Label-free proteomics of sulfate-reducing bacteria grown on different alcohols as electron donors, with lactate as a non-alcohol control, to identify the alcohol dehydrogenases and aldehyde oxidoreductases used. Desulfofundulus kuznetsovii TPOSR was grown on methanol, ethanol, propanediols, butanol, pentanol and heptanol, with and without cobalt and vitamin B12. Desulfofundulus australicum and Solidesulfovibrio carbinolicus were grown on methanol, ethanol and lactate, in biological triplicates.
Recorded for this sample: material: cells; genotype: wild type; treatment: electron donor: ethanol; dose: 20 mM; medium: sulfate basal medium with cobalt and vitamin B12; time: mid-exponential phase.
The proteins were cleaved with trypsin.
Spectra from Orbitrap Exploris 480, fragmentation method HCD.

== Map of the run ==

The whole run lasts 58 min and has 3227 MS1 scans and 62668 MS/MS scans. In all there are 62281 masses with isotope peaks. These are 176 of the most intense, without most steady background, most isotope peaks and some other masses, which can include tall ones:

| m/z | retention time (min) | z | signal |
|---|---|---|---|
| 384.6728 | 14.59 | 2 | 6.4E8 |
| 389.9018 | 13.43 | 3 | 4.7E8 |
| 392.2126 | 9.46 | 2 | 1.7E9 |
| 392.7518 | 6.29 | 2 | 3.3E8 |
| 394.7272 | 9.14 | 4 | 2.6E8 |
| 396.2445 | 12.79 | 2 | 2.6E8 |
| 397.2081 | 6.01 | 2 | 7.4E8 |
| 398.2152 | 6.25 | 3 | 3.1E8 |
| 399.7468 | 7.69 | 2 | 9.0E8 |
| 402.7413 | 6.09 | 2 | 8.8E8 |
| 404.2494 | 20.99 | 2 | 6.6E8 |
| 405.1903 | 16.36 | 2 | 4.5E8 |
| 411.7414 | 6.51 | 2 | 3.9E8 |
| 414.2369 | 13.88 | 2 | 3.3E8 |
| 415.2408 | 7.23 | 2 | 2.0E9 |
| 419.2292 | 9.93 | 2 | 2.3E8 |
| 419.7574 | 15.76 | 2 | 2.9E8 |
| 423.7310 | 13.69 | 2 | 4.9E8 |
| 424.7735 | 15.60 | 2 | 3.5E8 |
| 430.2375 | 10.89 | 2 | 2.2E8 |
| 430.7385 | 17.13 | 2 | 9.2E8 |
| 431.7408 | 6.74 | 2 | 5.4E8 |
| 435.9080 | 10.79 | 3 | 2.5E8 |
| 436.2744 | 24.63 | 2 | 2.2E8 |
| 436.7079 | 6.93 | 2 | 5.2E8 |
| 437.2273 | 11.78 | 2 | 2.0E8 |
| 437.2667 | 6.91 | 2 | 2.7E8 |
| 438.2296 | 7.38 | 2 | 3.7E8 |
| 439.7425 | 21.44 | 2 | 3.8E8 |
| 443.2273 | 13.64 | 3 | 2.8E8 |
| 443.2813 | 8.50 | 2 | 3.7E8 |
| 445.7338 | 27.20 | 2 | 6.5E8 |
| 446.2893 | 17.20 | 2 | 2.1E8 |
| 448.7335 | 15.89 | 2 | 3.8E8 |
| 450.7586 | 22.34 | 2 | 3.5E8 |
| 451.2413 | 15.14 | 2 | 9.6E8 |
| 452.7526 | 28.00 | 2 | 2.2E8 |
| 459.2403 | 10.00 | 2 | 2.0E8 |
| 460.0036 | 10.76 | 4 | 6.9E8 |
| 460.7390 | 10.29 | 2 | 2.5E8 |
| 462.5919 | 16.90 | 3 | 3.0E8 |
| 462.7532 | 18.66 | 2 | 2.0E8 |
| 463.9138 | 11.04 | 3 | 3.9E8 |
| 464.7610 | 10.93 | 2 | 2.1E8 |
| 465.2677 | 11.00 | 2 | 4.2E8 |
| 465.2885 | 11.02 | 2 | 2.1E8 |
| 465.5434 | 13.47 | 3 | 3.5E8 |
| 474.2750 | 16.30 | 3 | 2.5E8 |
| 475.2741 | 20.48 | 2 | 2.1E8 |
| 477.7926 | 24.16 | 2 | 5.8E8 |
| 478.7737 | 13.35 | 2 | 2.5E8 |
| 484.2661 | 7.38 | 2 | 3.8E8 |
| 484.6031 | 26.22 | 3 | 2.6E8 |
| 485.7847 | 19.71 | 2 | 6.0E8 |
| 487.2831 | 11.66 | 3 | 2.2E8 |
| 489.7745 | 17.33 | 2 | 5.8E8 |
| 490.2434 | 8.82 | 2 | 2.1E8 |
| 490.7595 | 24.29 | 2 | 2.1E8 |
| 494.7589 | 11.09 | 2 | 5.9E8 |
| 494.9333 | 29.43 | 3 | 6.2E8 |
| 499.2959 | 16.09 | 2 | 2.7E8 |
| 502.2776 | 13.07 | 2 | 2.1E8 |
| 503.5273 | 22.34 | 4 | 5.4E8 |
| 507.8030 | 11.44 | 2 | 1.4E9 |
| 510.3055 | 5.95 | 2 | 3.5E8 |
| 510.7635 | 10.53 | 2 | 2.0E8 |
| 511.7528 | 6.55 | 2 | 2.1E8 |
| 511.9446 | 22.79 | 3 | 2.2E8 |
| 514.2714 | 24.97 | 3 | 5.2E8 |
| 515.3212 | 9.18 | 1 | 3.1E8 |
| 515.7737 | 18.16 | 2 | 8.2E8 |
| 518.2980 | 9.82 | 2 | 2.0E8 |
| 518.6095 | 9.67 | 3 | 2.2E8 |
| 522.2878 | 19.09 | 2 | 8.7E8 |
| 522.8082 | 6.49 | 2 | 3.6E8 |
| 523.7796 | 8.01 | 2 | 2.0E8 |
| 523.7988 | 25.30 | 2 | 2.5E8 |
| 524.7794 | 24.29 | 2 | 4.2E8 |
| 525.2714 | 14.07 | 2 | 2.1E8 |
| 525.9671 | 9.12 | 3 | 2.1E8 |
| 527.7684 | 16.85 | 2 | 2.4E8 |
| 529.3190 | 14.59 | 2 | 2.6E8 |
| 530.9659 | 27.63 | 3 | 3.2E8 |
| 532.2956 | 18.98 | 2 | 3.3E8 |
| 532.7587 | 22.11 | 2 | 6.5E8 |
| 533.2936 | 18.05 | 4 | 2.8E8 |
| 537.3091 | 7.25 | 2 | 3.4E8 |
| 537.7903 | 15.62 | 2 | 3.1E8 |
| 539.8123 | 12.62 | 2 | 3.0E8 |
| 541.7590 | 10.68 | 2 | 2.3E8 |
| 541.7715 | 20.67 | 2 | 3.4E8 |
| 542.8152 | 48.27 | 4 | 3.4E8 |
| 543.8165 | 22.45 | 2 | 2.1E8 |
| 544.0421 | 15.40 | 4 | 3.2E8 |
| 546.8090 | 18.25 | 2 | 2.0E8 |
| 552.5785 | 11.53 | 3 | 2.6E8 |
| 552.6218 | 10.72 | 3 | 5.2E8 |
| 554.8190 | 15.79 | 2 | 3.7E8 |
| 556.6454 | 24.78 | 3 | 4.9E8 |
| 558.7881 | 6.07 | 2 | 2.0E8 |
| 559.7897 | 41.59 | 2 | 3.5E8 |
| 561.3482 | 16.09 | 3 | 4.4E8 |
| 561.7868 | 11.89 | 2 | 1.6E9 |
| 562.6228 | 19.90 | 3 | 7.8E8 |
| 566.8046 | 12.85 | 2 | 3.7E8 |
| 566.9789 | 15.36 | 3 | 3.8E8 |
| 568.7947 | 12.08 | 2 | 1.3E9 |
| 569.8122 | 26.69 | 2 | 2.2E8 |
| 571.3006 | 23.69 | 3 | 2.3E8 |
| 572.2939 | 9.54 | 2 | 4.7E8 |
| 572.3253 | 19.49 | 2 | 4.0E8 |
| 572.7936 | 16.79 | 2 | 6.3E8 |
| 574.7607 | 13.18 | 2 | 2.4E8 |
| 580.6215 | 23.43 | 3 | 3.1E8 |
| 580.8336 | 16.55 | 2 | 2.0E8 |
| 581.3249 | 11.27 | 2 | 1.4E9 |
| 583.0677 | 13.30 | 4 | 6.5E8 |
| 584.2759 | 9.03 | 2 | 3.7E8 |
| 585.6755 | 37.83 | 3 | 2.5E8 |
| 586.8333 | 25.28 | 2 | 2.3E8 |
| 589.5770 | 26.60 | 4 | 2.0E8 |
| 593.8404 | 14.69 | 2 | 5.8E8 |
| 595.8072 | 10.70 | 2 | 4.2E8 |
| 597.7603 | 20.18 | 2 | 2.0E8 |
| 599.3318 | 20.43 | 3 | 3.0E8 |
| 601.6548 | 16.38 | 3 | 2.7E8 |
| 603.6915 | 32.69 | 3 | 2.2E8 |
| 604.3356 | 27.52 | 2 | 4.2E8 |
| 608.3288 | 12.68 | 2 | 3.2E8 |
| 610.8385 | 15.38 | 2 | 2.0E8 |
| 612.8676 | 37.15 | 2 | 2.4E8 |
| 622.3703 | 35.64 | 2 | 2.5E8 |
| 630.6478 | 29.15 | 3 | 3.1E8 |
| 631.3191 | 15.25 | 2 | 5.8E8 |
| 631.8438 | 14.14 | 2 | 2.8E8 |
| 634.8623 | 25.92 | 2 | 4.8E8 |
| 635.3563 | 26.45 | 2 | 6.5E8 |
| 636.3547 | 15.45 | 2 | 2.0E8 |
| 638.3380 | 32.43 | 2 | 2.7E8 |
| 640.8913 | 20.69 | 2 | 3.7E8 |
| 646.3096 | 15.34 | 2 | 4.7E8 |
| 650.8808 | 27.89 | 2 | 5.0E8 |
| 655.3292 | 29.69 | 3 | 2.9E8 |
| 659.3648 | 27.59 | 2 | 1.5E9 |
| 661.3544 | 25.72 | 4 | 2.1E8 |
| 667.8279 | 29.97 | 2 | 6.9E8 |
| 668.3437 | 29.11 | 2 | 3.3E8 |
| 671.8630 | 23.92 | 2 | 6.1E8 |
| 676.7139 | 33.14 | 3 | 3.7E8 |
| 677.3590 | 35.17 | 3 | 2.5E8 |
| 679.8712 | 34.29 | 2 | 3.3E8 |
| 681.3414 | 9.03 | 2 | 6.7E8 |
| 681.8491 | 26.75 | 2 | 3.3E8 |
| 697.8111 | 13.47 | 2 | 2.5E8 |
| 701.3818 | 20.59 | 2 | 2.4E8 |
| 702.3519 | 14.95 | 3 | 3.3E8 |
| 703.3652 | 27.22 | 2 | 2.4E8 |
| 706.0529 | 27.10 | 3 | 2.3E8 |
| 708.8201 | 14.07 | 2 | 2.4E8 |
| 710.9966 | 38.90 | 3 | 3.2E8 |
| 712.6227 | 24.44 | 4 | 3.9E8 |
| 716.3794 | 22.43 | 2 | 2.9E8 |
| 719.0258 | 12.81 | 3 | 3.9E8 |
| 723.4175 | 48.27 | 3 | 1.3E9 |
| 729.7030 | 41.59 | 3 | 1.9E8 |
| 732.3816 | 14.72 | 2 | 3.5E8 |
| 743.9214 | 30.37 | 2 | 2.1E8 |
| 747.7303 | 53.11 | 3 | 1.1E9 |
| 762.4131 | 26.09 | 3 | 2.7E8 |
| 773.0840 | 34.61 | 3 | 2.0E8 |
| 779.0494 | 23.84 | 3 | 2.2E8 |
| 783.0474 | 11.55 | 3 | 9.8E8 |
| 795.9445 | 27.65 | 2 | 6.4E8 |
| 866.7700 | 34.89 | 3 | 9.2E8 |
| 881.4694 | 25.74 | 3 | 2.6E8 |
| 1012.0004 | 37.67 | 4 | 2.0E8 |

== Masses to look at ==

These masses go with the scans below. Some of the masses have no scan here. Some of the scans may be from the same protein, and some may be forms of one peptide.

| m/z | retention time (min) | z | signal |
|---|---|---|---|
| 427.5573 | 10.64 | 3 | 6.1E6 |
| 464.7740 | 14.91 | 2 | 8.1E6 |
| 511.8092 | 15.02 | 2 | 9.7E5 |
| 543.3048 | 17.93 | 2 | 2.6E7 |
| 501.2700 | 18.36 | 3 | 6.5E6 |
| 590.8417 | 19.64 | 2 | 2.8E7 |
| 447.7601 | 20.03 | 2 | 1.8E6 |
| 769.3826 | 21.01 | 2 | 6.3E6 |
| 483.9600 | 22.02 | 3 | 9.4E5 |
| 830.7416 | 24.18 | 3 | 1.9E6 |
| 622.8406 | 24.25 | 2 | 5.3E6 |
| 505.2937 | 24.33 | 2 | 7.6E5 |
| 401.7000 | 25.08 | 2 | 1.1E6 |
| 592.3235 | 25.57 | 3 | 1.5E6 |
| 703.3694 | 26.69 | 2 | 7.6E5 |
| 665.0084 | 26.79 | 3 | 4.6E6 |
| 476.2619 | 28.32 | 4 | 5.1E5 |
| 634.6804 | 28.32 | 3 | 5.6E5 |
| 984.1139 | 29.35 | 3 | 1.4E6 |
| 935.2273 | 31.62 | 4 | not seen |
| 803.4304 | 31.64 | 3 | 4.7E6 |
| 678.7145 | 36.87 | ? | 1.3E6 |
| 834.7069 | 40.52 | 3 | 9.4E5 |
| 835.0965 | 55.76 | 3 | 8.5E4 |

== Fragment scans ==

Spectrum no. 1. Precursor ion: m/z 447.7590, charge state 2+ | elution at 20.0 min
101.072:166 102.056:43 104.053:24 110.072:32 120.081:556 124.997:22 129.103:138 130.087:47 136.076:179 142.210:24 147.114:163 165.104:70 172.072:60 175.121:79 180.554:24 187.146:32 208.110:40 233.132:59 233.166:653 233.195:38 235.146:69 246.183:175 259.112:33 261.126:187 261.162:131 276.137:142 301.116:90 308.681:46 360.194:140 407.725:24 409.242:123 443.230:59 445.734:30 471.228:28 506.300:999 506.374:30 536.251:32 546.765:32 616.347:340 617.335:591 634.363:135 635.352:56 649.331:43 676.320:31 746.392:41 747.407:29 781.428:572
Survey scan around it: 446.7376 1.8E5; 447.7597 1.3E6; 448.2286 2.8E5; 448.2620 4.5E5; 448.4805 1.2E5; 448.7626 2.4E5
Best candidate: IFQPYVK (almost certain)
Source protein: Uncharacterized protein (C3Y92_06790, A0A4P6HIQ8, Solidesulfovibrio carbinolicus)
Annotated peaks: 147.114 y1, 246.183 y2, 409.242 y3, 506.300 y4, 634.363 y5, 781.428 y6, 261.162 b2, 649.331 b5, 129.103 y1-H2O, 130.087 y1-NH3, 617.335 y5-NH3, 233.166 a2, 261.126 internal-PY, 276.137 internal-FQ, 360.194 internal-PYV, 536.251 internal-FQPY, 101.072 imm. Q, 120.081 imm. F, 136.076 imm. Y

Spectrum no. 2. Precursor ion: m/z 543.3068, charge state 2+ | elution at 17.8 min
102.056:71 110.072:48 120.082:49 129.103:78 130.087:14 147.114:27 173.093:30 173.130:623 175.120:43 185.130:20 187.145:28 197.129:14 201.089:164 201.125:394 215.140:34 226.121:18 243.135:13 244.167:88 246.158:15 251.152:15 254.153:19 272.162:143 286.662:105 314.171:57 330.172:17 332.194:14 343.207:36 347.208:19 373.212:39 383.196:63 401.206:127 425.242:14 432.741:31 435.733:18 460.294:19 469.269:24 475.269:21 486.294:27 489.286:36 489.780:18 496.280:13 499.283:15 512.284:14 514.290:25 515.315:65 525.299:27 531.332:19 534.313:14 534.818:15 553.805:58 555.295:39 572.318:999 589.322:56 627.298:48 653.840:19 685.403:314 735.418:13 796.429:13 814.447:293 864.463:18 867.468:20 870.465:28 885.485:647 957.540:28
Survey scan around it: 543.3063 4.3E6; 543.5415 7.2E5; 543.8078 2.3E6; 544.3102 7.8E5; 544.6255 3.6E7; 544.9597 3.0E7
Best candidate: SLAELPQTAR (almost certain)
Source protein: (4Fe-4S)-binding protein (C3Y92_04250, A0A4P6HHA3, Solidesulfovibrio carbinolicus)
Annotated peaks: 175.120 y1, 246.158 y2, 347.208 y3, 475.269 y4, 572.318 y5, 286.662 y5^2+, 685.403 y6, 343.207 y6^2+, 814.447 y7, 885.485 y8, 201.125 b2, 272.162 b3, 401.206 b4, 514.290 b5, 555.295 y5-NH3, 796.429 y7-H2O, 867.468 y8-H2O, 254.153 b3-H2O, 383.196 b4-H2O, 496.280 b5-H2O, 173.130 a2, 244.167 a3, 373.212 a4, 486.294 a5, 173.093 internal-TA, 185.130 internal-LA, 201.089 internal-AE, 215.140 internal-EL-CO, 226.121 internal-PQ, 243.135 internal-EL, 314.171 internal-LAE, 102.056 imm. E

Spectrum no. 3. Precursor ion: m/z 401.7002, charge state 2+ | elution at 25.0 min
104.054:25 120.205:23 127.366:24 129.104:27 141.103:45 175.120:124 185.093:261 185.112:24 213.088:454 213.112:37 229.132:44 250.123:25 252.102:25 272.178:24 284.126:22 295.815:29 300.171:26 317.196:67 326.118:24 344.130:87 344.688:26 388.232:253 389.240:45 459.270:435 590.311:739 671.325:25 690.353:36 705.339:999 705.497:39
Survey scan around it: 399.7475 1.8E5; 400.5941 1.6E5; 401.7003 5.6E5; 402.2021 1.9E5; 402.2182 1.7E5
Best candidate: DPAMAAAR (highly likely)
Source protein: 2-phosphosulfolactate phosphatase (SAMN02745218_01875, A0A1M5AEE7, Desulfofundulus australicus)
Annotated peaks: 175.120 y1, 317.196 y3, 388.232 y4, 590.311 y6, 213.088 b2, 284.126 b3, 229.132 y2-NH3, 300.171 y3-NH3, 185.093 a2, 104.054 imm. M

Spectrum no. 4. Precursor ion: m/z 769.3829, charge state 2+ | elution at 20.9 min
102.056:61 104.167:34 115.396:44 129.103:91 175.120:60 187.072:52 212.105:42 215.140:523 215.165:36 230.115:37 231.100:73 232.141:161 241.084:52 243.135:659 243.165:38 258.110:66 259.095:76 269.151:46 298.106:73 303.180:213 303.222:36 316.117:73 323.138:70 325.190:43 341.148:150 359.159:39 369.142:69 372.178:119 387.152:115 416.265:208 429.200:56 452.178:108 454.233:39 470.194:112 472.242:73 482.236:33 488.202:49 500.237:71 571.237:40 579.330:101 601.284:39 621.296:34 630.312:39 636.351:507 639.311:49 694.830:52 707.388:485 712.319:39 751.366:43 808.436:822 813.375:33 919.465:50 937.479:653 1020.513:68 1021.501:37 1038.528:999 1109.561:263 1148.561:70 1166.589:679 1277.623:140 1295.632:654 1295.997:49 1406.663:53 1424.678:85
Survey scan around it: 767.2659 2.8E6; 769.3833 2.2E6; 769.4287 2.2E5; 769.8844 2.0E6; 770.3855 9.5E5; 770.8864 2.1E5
Best candidate: IEEGATETAGYLAGR (almost certain)
Source protein: (4Fe-4S)-binding protein (C3Y92_04250, A0A4P6HHA3, Solidesulfovibrio carbinolicus)
Annotated peaks: 175.120 y1, 232.141 y2, 303.180 y3, 416.265 y4, 579.330 y5, 636.351 y6, 707.388 y7, 808.436 y8, 937.479 y9, 1038.528 y10, 1109.561 y11, 1166.589 y12, 1295.632 y13, 1424.678 y14, 243.135 b2, 372.178 b3, 429.200 b4, 500.237 b5, 601.284 b6, 919.465 y9-H2O, 1020.513 y10-H2O, 1021.501 y10-NH3, 1277.623 y13-H2O, 639.311 y13-H2O^2+, 1406.663 y14-H2O, 712.319 b7-H2O, 813.375 b8-H2O, 215.140 a2, 472.242 a5, 187.072 internal-EG, 212.105 internal-GAT-H2O, 230.115 internal-GAT, 231.100 internal-TE, 241.084 internal-EE-H2O, 258.110 internal-EGA, 259.095 internal-EE, 298.106 internal-EEG-H2O, 316.117 internal-EEG, 359.159 internal-EGAT, 387.152 internal-EEGA, 102.056 imm. E

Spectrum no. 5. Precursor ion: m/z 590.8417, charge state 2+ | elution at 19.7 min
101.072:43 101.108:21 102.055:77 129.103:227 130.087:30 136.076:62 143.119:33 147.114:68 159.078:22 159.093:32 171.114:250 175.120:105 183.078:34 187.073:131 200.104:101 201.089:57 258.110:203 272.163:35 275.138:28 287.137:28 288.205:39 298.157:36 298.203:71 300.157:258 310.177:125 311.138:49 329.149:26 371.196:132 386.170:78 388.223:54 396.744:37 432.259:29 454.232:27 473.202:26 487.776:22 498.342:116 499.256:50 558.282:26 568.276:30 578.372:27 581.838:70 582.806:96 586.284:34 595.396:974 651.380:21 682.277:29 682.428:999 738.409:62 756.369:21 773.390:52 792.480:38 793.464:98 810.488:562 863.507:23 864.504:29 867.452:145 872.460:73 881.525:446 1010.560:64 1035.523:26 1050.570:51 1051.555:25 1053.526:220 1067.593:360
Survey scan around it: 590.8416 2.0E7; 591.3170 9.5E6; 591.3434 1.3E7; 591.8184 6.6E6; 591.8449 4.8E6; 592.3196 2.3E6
Best candidate: IGEAQSPPLIR (almost certain)
Source protein: (4Fe-4S)-binding protein (C3Y92_04250, A0A4P6HHA3, Solidesulfovibrio carbinolicus)
Annotated peaks: 175.120 y1, 288.205 y2, 498.342 y4, 595.396 y5, 298.203 y5^2+, 682.428 y6, 810.488 y7, 881.525 y8, 1010.560 y9, 1067.593 y10, 171.114 b2, 300.157 b3, 371.196 b4, 499.256 b5, 586.284 b6, 578.372 y5-NH3, 792.480 y7-H2O, 793.464 y7-NH3, 396.744 y7-H2O^2+, 863.507 y8-H2O, 864.504 y8-NH3, 432.259 y8-H2O^2+, 1050.570 y10-NH3, 568.276 b6-H2O, 143.119 a2, 272.163 a3, 581.838 prec-H2O^2+, 159.078 internal-GE-CO, 183.078 internal-EA-H2O, 187.073 internal-GE, 200.104 internal-AQ, 201.089 internal-EA, 258.110 internal-GEA, 287.137 internal-AQS, 311.138 internal-EAQ-H2O, 329.149 internal-EAQ, 386.170 internal-GEAQ, 101.072 imm. Q, 102.055 imm. E
Probably co-isolated: KWESELVYK, charge 2, m/z 591.32; its peaks: 147.114 y1, 310.177 y2, 738.409 y6, 773.390 b6, 867.452 y7, 872.460 b7, 1035.523 b8, 1053.526 y8

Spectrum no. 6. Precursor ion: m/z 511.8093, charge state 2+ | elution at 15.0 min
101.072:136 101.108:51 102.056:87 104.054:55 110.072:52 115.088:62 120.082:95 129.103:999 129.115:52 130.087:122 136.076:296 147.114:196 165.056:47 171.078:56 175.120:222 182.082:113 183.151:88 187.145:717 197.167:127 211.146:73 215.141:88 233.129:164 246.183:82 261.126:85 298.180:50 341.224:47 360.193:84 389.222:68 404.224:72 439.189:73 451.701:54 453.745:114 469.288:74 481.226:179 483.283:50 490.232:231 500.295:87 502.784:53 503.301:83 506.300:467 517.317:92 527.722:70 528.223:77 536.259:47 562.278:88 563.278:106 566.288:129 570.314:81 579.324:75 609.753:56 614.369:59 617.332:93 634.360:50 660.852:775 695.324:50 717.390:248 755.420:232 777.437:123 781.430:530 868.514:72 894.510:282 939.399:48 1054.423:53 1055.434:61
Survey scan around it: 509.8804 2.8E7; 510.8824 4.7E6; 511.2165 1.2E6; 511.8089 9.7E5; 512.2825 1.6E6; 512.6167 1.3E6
Against scan 1, the neutral mass is about 128.10 Da heavier. Recurring here: that scan's y1, y2, y4, y5 and y6. Moved by the same mass: that scan's b5 to 777.437 (b6 here).
Best candidate: KIFQPYVK (almost certain)
Source protein: Uncharacterized protein (C3Y92_06790, A0A4P6HIQ8, Solidesulfovibrio carbinolicus)
Annotated peaks: 147.114 y1, 246.183 y2, 506.300 y4, 634.360 y5, 781.430 y6, 894.510 y7, 517.317 b4, 614.369 b5, 777.437 b6, 389.222 b6^2+, 129.103 y1-H2O, 130.087 y1-NH3, 617.332 y5-NH3, 500.295 b4-NH3, 101.108 a1, 360.193 internal-PYV, 101.072 imm. Q, 120.082 imm. F, 136.076 imm. Y

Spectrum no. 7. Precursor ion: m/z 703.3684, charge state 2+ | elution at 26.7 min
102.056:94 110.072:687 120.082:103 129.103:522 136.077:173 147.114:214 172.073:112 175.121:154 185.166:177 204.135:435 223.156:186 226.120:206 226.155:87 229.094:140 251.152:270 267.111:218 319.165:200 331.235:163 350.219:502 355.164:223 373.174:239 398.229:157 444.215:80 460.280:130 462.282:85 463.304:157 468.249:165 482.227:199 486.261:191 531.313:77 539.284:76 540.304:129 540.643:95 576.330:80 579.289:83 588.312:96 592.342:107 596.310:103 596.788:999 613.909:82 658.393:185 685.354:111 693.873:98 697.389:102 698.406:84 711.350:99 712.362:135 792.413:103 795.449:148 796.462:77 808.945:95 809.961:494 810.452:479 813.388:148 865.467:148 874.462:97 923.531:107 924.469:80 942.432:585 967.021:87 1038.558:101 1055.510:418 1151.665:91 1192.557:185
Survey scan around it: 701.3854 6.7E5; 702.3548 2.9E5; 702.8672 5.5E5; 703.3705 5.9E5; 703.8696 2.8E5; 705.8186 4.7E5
Best candidate: VIHIESMLYDGK at M+1 (almost certain)
Source protein: Uncharacterized protein (C3Y92_06790, A0A4P6HIQ8, Solidesulfovibrio carbinolicus)
Annotated peaks: 147.114 y1, 204.135 y2, 319.165 y3, 482.227 y4, 813.388 y7, 942.432 y8, 1055.510 y9, 1192.557 y10, 596.788 y10^2+, 350.219 b3, 463.304 b4, 592.342 b5, 129.103 y1-H2O, 355.164 y6-NH3^2+, 792.413 b7-H2O, 185.166 a2, 223.156 internal-IH-CO, 251.152 internal-IH, 102.056 imm. E, 110.072 imm. H, 136.077 imm. Y

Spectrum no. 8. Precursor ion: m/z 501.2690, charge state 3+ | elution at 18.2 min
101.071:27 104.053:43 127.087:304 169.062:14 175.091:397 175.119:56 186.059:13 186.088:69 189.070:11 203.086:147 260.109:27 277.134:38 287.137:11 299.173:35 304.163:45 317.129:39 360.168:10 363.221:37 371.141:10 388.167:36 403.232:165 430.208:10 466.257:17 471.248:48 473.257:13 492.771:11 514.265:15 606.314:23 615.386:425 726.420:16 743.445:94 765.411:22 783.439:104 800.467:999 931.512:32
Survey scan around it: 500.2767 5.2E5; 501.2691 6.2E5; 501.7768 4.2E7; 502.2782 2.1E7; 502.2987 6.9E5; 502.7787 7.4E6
Best candidate: not identified
Several fragments fit a peptide of similar m/z: AMGQLVVER, charge 2, m/z 501.78; its peaks: 175.119 y1, 203.086 b2, 304.163 y2, 388.167 b4, 403.232 y3, 615.386 y5, 743.445 y6, 800.467 y7

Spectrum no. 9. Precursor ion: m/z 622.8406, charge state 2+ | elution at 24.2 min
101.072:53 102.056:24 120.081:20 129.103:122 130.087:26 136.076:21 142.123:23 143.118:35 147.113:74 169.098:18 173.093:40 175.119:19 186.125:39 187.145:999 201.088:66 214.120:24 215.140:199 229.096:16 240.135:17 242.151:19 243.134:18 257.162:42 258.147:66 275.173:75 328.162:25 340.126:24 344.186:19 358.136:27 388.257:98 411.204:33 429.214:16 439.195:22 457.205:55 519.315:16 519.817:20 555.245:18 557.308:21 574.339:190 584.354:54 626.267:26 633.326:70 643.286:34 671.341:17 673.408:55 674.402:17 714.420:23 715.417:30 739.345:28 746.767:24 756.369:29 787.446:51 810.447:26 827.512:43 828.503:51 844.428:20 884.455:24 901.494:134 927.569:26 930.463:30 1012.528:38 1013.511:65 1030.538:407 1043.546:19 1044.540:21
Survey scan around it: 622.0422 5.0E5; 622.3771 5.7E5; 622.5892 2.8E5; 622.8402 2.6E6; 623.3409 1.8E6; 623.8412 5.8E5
Best candidate: TIENNVWLQK (almost certain)
Source protein: Uncharacterized protein (C3Y92_06790, A0A4P6HIQ8, Solidesulfovibrio carbinolicus)
Annotated peaks: 147.113 y1, 275.173 y2, 388.257 y3, 574.339 y4, 673.408 y5, 787.446 y6, 901.494 y7, 1030.538 y8, 215.140 b2, 344.186 b3, 671.341 b6, 129.103 y1-H2O, 130.087 y1-NH3, 257.162 y2-H2O, 258.147 y2-NH3, 557.308 y4-NH3, 1012.528 y8-H2O, 1013.511 y8-NH3, 555.245 b5-NH3, 187.145 a2, 186.125 internal-NV-CO, 214.120 internal-NV, 229.096 internal-NN, 242.151 internal-LQ, 243.134 internal-IE, 328.162 internal-NNV, 340.126 internal-ENN-H2O, 358.136 internal-ENN, 457.205 internal-ENNV, 101.072 imm. Q, 102.056 imm. E

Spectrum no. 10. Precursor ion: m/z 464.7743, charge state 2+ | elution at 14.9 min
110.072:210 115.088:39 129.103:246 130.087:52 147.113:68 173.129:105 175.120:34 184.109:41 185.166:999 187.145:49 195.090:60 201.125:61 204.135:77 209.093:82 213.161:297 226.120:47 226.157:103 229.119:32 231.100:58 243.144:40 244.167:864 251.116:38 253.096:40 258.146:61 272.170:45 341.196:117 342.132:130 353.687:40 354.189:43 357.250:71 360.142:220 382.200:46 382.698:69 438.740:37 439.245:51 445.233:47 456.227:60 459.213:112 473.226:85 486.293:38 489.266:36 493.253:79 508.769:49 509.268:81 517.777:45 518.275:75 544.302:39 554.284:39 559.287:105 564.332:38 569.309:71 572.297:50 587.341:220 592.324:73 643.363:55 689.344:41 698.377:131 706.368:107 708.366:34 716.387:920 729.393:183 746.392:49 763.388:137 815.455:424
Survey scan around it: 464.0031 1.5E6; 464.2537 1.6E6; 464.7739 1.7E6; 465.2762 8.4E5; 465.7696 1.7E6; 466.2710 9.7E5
Best candidate: IVETEIPK (almost certain)
Source protein: Uncharacterized protein (C3Y92_06790, A0A4P6HIQ8, Solidesulfovibrio carbinolicus)
Annotated peaks: 147.113 y1, 244.167 y2, 357.250 y3, 486.293 y4, 587.341 y5, 716.387 y6, 815.455 y7, 213.161 b2, 572.297 b5, 129.103 y1-H2O, 130.087 y1-NH3, 226.157 y2-H2O, 698.377 y6-H2O, 554.284 b5-H2O, 185.166 a2, 544.302 a5, 201.125 internal-VE-CO, 229.119 internal-VE, 231.100 internal-ET, 342.132 internal-ETE-H2O, 360.142 internal-ETE, 459.213 internal-VETE, 473.226 internal-ETEI

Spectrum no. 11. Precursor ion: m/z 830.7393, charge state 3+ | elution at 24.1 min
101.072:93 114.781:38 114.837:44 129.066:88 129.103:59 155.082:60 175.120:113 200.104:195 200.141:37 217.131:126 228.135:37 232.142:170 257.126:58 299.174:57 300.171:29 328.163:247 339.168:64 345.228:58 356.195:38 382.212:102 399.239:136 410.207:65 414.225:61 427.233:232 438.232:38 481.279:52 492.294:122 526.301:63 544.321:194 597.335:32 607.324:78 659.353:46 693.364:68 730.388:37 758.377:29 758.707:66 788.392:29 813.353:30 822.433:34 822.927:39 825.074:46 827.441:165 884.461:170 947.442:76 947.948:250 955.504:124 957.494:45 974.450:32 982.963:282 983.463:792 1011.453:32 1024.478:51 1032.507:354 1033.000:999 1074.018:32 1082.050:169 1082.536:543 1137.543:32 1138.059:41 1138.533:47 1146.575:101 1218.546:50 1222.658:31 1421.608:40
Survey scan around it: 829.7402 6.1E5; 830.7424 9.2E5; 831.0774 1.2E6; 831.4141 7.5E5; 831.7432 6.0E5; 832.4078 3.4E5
Best candidate: QQAFYGEENTLEVPGNDGRPIR (about even); alternatively GYYGPEDVARLHRWMQGELGR (less likely)
The evidence is split between these peptides.
Source protein: DUF115 domain-containing protein (GFC01_04110, A0A6N7IPE4, Desulfofundulus thermobenzoicus), if the peptide is right
Annotated peaks for the leading candidate: 175.120 y1, 827.441 y7, 414.225 y7^2+, 884.461 y8, 257.126 b2, 328.163 b3, 101.072 a1, 300.171 a3, 825.074 prec-NH3^3+

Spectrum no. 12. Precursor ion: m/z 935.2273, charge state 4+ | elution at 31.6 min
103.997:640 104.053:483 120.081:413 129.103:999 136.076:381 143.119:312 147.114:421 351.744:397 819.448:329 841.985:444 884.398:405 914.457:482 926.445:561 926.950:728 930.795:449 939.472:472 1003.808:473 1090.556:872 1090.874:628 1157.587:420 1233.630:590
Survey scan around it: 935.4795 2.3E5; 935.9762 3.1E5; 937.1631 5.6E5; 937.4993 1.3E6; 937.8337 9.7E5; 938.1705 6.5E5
Best candidate: no peptide assigned

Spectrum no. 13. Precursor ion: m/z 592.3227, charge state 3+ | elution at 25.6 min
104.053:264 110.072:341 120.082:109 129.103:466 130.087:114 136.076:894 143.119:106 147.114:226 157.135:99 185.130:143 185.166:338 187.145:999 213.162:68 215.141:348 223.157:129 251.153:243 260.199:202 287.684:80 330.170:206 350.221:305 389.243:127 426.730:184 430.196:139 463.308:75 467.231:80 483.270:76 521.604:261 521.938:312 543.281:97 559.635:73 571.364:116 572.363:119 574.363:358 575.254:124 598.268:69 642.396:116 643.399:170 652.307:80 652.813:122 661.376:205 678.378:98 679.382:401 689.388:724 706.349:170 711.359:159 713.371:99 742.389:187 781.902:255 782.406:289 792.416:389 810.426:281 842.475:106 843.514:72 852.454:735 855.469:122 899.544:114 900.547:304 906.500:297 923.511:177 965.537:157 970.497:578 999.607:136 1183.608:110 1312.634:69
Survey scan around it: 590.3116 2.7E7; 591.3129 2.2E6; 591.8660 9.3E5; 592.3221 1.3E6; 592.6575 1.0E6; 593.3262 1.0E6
Best candidate: VIHIESMLYDGKEIK (almost certain)
Source protein: Uncharacterized protein (C3Y92_06790, A0A4P6HIQ8, Solidesulfovibrio carbinolicus)
Annotated peaks: 147.114 y1, 260.199 y2, 389.243 y3, 574.363 y5, 287.684 y5^2+, 689.388 y6, 852.454 y7, 426.730 y7^2+, 965.537 y8, 483.270 y8^2+, 1183.608 y10, 713.371 y12^2+, 781.902 y13^2+, 521.604 y13^3+, 213.162 b2, 350.221 b3, 463.308 b4, 679.382 b6, 810.426 b7, 923.511 b8, 129.103 y1-H2O, 130.087 y1-NH3, 661.376 b6-H2O, 792.416 b7-H2O, 185.166 a2, 223.157 internal-IH-CO, 251.153 internal-IH, 330.170 internal-IES, 430.196 internal-DGKE, 467.231 internal-HIES, 104.053 imm. M, 110.072 imm. H, 136.076 imm. Y, 521.938 y13^3+ isotope, 782.406 y13^2+ isotope

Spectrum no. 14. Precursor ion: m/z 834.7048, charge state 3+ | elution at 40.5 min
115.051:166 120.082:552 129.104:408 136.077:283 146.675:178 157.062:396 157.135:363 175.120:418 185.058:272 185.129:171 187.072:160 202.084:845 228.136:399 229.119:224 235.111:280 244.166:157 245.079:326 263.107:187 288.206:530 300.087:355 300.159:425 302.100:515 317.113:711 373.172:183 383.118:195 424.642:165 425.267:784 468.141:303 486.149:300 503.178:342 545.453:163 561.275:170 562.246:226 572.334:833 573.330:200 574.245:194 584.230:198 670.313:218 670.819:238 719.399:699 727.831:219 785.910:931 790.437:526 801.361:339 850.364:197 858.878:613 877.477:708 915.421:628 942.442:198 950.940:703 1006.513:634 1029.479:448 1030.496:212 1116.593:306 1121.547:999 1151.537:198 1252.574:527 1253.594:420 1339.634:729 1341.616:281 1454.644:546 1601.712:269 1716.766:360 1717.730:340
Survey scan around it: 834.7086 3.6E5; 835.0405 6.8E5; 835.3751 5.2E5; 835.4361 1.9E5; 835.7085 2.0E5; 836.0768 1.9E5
Best candidate: SNDEGVAIDFDSMDESAFFHLR (almost certain)
Source protein: PilZ domain-containing protein (C3Y92_08300, A0A4V0YQR6, Solidesulfovibrio carbinolicus)
Annotated peaks: 175.120 y1, 288.206 y2, 425.267 y3, 572.334 y4, 719.399 y5, 790.437 y6, 877.477 y7, 1006.513 y8, 1121.547 y9, 561.275 y9^2+, 1252.574 y10, 1339.634 y11, 670.313 y11^2+, 1454.644 y12, 727.831 y12^2+, 1601.712 y13, 801.361 y13^2+, 1716.766 y14, 858.878 y14^2+, 915.421 y15^2+, 950.940 y16^2+, 202.084 b2, 317.113 b3, 503.178 b5, 850.364 y14-NH3^2+, 942.442 y16-NH3^2+, 185.058 b2-NH3, 300.087 b3-NH3, 486.149 b5-NH3, 584.230 b6-H2O, 157.135 internal-AI-CO, 185.129 internal-AI, 187.072 internal-EG, 228.136 internal-GVA, 229.119 internal-ID, 235.111 internal-DF-CO, 245.079 internal-DE, 263.107 internal-DF, 300.159 internal-AID, 302.100 internal-DEG, 120.082 imm. F, 670.819 y11^2+ isotope

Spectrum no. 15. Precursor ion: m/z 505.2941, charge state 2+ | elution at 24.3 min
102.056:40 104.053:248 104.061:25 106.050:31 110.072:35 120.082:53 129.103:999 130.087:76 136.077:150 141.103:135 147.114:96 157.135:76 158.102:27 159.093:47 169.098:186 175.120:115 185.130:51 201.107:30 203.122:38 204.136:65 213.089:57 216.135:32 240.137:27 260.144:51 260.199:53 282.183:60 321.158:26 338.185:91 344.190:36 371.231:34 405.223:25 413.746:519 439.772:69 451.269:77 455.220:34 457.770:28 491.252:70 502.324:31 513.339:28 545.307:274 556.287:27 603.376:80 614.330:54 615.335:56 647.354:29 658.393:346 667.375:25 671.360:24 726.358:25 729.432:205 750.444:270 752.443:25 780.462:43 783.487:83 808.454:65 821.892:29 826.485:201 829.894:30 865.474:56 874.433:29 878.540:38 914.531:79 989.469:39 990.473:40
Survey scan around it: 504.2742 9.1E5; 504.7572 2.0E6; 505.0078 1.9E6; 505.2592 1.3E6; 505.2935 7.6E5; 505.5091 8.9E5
Best candidate: MKFTIEIK (almost certain)
Source protein: Uncharacterized protein (C3Y92_06790, A0A4P6HIQ8, Solidesulfovibrio carbinolicus)
Annotated peaks: 147.114 y1, 260.199 y2, 502.324 y4, 603.376 y5, 750.444 y6, 878.540 y7, 439.772 y7^2+, 260.144 b2, 129.103 y1-H2O, 130.087 y1-NH3, 371.231 y3-H2O, 102.056 imm. E, 104.053 imm. M, 120.082 imm. F

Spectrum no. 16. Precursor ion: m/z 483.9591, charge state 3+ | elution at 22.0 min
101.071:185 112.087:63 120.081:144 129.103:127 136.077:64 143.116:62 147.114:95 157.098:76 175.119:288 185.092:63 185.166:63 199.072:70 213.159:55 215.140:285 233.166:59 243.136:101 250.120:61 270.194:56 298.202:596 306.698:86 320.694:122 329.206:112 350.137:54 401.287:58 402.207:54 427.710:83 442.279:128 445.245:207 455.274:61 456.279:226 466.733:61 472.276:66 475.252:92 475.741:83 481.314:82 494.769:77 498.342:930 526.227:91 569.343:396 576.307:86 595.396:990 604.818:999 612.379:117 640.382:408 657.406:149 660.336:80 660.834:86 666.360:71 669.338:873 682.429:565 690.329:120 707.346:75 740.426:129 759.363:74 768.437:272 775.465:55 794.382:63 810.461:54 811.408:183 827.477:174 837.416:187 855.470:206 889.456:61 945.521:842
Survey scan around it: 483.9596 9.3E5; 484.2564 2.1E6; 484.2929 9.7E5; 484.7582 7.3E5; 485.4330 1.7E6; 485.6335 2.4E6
Against scan 5, this peptide measures about 269.19 Da heavier. Recurring here: scan 5's y1, y4, y5, y5^2+ and y6. Moved by the same mass: that scan's b3 to 569.343 (b5 here), b4 to 640.382 (b6 here), b5 to 768.437 (b7 here), b6 to 855.470 (b8 here).
Best candidate: LRIGEAQSPPLIR (almost certain)
Source protein: (4Fe-4S)-binding protein (C3Y92_04250, A0A4P6HHA3, Solidesulfovibrio carbinolicus)
Annotated peaks: 175.119 y1, 401.287 y3, 498.342 y4, 595.396 y5, 298.202 y5^2+, 682.429 y6, 270.194 b2, 569.343 b5, 640.382 b6, 320.694 b6^2+, 768.437 b7, 855.470 b8, 481.314 y4-NH3, 827.477 a8, 101.071 imm. Q, 112.087 imm. R-NH3

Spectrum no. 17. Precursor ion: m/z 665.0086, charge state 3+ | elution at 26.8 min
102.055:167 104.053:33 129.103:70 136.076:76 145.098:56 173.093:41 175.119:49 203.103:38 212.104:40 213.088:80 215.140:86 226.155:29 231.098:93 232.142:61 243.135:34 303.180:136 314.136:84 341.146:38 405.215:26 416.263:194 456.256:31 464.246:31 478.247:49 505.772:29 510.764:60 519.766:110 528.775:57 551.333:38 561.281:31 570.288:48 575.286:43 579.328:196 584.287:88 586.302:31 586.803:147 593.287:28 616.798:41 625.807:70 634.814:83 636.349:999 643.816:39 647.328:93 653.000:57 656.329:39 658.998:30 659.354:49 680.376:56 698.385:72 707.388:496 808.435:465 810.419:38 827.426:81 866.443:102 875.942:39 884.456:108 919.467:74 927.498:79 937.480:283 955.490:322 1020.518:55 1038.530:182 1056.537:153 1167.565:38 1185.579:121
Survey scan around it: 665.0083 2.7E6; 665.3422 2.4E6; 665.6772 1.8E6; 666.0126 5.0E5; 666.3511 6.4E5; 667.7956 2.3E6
Compared with scan 4, the neutral mass is about 455.25 Da heavier. Shared peaks include that scan's y3, y4, y5, y6, y7, y8, y9 and y10. Shifted by that mass: scan 4's b2 to 698.385 (b6 here), b3 to 827.426 (b7 here), b4 to 884.456 (b8 here), b5 to 955.490 (b9 here), b6 to 1056.537 (b10 here).
Best candidate: ELGRIEEGATETAGYLAGR (almost certain)
Source protein: (4Fe-4S)-binding protein (C3Y92_04250, A0A4P6HHA3, Solidesulfovibrio carbinolicus)
Annotated peaks: 175.119 y1, 232.142 y2, 303.180 y3, 416.263 y4, 579.328 y5, 636.349 y6, 707.388 y7, 808.435 y8, 937.480 y9, 1038.530 y10, 519.766 y10^2+, 875.942 y17^2+, 243.135 b2, 456.256 b4, 698.385 b6, 827.426 b7, 884.456 b8, 955.490 b9, 478.247 b9^2+, 1056.537 b10, 528.775 b10^2+, 1185.579 b11, 593.287 b11^2+, 643.816 b12^2+, 919.467 y9-H2O, 1020.518 y10-H2O, 510.764 y10-H2O^2+, 575.286 y12-NH3^2+, 551.333 b5-H2O, 680.376 b6-H2O, 405.215 b7-H2O^2+, 866.443 b8-H2O, 1167.565 b11-H2O, 584.287 b11-H2O^2+, 634.814 b12-H2O^2+, 102.055 a1, 215.140 a2, 927.498 a9, 658.998 prec-H2O^3+, 145.098 internal-AT-CO, 173.093 internal-AT, 203.103 internal-TE-CO, 213.088 internal-TE-H2O, 231.098 internal-TE, 136.076 imm. Y

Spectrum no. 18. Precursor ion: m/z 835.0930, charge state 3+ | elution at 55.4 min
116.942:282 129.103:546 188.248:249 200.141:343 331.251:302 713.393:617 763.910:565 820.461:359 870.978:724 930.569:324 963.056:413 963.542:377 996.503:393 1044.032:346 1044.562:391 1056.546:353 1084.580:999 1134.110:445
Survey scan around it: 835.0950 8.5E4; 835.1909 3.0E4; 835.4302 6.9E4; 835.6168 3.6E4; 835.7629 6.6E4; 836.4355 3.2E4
Best candidate: none found

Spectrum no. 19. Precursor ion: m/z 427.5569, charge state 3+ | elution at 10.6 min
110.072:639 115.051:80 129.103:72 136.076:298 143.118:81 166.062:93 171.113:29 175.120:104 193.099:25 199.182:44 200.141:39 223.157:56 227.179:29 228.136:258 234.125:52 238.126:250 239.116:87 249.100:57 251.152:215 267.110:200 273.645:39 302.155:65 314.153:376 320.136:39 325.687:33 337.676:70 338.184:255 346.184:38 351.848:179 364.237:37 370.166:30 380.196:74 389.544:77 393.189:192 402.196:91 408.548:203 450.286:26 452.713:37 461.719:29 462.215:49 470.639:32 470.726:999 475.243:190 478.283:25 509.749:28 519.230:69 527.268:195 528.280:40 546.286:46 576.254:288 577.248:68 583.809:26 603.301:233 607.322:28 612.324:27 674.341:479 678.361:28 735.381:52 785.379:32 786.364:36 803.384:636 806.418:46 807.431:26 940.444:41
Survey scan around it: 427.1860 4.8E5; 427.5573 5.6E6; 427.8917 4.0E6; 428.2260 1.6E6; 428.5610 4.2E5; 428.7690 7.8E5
Best candidate: GGLLHEAGAHYR (almost certain)
Source protein: (4Fe-4S)-binding protein (C3Y92_04250, A0A4P6HHA3, Solidesulfovibrio carbinolicus)
Annotated peaks: 175.120 y1, 338.184 y2, 475.243 y3, 238.126 y3^2+, 546.286 y4, 273.645 y4^2+, 603.301 y5, 302.155 y5^2+, 674.341 y6, 337.676 y6^2+, 803.384 y7, 402.196 y7^2+, 940.444 y8, 470.726 y8^2+, 527.268 y9^2+, 351.848 y9^3+, 583.809 y10^2+, 389.544 y10^3+, 612.324 y11^2+, 408.548 y11^3+, 115.051 b2, 228.136 b3, 478.283 b5, 607.322 b6, 678.361 b7, 735.381 b8, 806.418 b9, 785.379 y7-H2O, 786.364 y7-NH3, 393.189 y7-H2O^2+, 461.719 y8-H2O^2+, 462.215 y8-NH3^2+, 200.141 a3, 450.286 a5, 143.118 internal-GL-CO, 171.113 internal-GL, 199.182 internal-LL-CO, 223.157 internal-LH-CO, 227.179 internal-LL, 239.116 internal-HE-CO, 249.100 internal-HE-H2O, 251.152 internal-LH, 267.110 internal-HE, 364.237 internal-LLH, 380.196 internal-LHE, 110.072 imm. H, 136.076 imm. Y

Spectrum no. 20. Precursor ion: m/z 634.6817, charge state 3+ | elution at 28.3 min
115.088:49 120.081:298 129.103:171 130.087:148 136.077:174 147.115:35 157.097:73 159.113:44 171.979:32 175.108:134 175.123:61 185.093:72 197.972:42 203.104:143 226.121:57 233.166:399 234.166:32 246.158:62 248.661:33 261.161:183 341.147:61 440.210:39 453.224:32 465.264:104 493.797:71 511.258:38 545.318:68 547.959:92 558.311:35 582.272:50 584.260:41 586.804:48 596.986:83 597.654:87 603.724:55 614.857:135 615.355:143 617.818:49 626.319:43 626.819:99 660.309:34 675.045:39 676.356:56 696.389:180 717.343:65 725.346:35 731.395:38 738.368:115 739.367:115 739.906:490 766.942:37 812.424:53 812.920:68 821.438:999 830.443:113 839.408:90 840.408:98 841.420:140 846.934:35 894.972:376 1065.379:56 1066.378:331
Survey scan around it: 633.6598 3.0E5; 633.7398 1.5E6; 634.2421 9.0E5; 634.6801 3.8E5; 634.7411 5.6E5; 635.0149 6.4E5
Best candidate: IFYSYIEKEVVREAR (almost certain)
Source protein: Uncharacterized protein (C3Y92_06790, A0A4P6HIQ8, Solidesulfovibrio carbinolicus)
Annotated peaks: 175.123 y1, 246.158 y2, 493.797 y8^2+, 558.311 y9^2+, 614.857 y10^2+, 696.389 y11^2+, 739.906 y12^2+, 821.438 y13^2+, 547.959 y13^3+, 894.972 y14^2+, 596.986 y14^3+, 261.161 b2, 511.258 b4, 731.395 y12-NH3^2+, 812.920 y13-NH3^2+, 233.166 a2, 120.081 imm. F, 136.077 imm. Y, 615.355 y10^2+ isotope

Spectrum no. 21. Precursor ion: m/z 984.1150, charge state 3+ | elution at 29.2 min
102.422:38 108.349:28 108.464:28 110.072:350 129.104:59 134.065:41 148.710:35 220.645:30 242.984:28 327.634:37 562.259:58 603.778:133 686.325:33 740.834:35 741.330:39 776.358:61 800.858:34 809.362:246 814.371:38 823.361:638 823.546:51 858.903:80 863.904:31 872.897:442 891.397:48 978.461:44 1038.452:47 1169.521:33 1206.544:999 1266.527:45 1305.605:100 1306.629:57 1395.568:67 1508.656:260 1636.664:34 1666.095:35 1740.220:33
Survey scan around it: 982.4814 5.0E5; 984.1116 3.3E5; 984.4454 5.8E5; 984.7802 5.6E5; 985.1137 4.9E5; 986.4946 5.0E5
Best candidate: YSSQDADRIDDELHVPAFDVDREGGGS (highly likely)
Source protein: PilZ domain-containing protein (C3Y92_08300, A0A4V0YQR6, Solidesulfovibrio carbinolicus)
Annotated peaks: 562.259 y6, 776.358 y8, 1038.452 y10, 1206.544 y12, 603.778 y12^2+, 1305.605 y13, 1266.527 b11, 1395.568 b12, 1508.656 b13, 823.361 b14^2+, 872.897 b15^2+, 110.072 imm. H

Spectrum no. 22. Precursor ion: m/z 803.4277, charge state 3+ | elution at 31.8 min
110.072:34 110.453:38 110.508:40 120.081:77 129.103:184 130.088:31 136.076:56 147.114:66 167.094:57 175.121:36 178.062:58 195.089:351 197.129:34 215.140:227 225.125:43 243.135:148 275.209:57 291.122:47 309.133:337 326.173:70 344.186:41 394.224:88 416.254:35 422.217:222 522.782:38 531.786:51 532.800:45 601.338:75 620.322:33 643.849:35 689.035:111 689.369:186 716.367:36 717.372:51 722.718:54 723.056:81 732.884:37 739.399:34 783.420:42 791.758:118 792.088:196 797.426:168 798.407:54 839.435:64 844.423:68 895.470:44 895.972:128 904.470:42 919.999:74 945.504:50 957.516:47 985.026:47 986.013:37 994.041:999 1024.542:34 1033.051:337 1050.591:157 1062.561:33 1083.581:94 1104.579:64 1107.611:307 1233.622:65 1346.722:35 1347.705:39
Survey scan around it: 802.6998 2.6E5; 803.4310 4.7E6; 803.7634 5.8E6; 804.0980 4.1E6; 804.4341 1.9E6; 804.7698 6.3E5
Best candidate: GHNLPVLAEIANDRVVAETYAR (highly likely)
Source protein: (4Fe-4S)-binding protein (C3Y92_04250, A0A4P6HHA3, Solidesulfovibrio carbinolicus)
Annotated peaks: 175.121 y1, 532.800 y9^2+, 739.399 y13^2+, 839.435 y15^2+, 895.972 y16^2+, 945.504 y17^2+, 994.041 y18^2+, 1050.591 y19^2+, 1107.611 y20^2+, 195.089 b2, 309.133 b3, 422.217 b4, 985.026 y18-H2O^2+, 291.122 b3-H2O, 167.094 a2, 394.224 a4, 797.426 prec-H2O^3+, 197.129 internal-PV, 215.140 internal-EI-CO, 225.125 internal-EI-H2O, 243.135 internal-EI, 110.072 imm. H, 136.076 imm. Y

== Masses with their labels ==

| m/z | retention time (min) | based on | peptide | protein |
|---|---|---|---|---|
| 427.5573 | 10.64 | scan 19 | GGLLHEAGAHYR | (4Fe-4S)-binding protein (A0A4P6HHA3) |
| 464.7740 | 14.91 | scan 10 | IVETEIPK | Uncharacterized protein (A0A4P6HIQ8) |
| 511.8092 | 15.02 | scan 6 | KIFQPYVK | Uncharacterized protein (A0A4P6HIQ8) |
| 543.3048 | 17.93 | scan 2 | SLAELPQTAR | (4Fe-4S)-binding protein (A0A4P6HHA3) |
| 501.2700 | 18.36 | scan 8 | unassigned | - |
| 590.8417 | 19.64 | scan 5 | IGEAQSPPLIR | (4Fe-4S)-binding protein (A0A4P6HHA3) |
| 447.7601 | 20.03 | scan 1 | IFQPYVK | Uncharacterized protein (A0A4P6HIQ8) |
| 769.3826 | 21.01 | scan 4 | IEEGATETAGYLAGR | (4Fe-4S)-binding protein (A0A4P6HHA3) |
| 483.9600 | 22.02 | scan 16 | LRIGEAQSPPLIR | (4Fe-4S)-binding protein (A0A4P6HHA3) |
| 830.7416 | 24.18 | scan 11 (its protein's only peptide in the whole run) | QQAFYGEENTLEVPGNDGRPIR (uncertain) | DUF115 domain-containing protein (A0A6N7IPE4), if the peptide is right (rests on one peptide) |
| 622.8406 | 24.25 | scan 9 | TIENNVWLQK | Uncharacterized protein (A0A4P6HIQ8) |
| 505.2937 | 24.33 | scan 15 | MKFTIEIK | Uncharacterized protein (A0A4P6HIQ8) |
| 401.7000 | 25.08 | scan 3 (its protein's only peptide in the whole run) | DPAMAAAR | 2-phosphosulfolactate phosphatase (A0A1M5AEE7) (rests on one peptide) |
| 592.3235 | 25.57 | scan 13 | VIHIESMLYDGKEIK | Uncharacterized protein (A0A4P6HIQ8) |
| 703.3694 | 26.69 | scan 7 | VIHIESMLYDGK at M+1 | Uncharacterized protein (A0A4P6HIQ8) |
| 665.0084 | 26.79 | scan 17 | ELGRIEEGATETAGYLAGR | (4Fe-4S)-binding protein (A0A4P6HHA3) |
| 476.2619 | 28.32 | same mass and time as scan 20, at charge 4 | IFYSYIEKEVVREAR | Uncharacterized protein (A0A4P6HIQ8) |
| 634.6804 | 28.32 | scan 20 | IFYSYIEKEVVREAR | Uncharacterized protein (A0A4P6HIQ8) |
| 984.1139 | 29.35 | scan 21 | YSSQDADRIDDELHVPAFDVDREGGGS | PilZ domain-containing protein (A0A4V0YQR6) |
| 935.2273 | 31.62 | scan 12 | unassigned | - |
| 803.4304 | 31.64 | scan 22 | GHNLPVLAEIANDRVVAETYAR | (4Fe-4S)-binding protein (A0A4P6HHA3) |
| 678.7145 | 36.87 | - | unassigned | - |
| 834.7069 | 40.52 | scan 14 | SNDEGVAIDFDSMDESAFFHLR | PilZ domain-containing protein (A0A4V0YQR6) |
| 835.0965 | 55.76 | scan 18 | unassigned | - |

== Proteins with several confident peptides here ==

- Scans 1, 6, 7, 9, 10, 13, 15 and 20: 8 peptides of Uncharacterized protein (C3Y92_06790, A0A4P6HIQ8, Solidesulfovibrio carbinolicus). These scans cover residues 1-8, 14-28, 90-97 and 131-163 of its 184 residues.
- Scans 2, 4, 5, 16, 17, 19 and 22: 7 peptides of (4Fe-4S)-binding protein (C3Y92_04250, A0A4P6HHA3, Solidesulfovibrio carbinolicus). These scans cover residues 132-163, 249-282 and 291-300 of its 305 residues.
- Scans 14 and 21: 2 peptides of PilZ domain-containing protein (C3Y92_08300, A0A4V0YQR6, Solidesulfovibrio carbinolicus). These scans cover residues 73-94 and 99-125 of its 125 residues.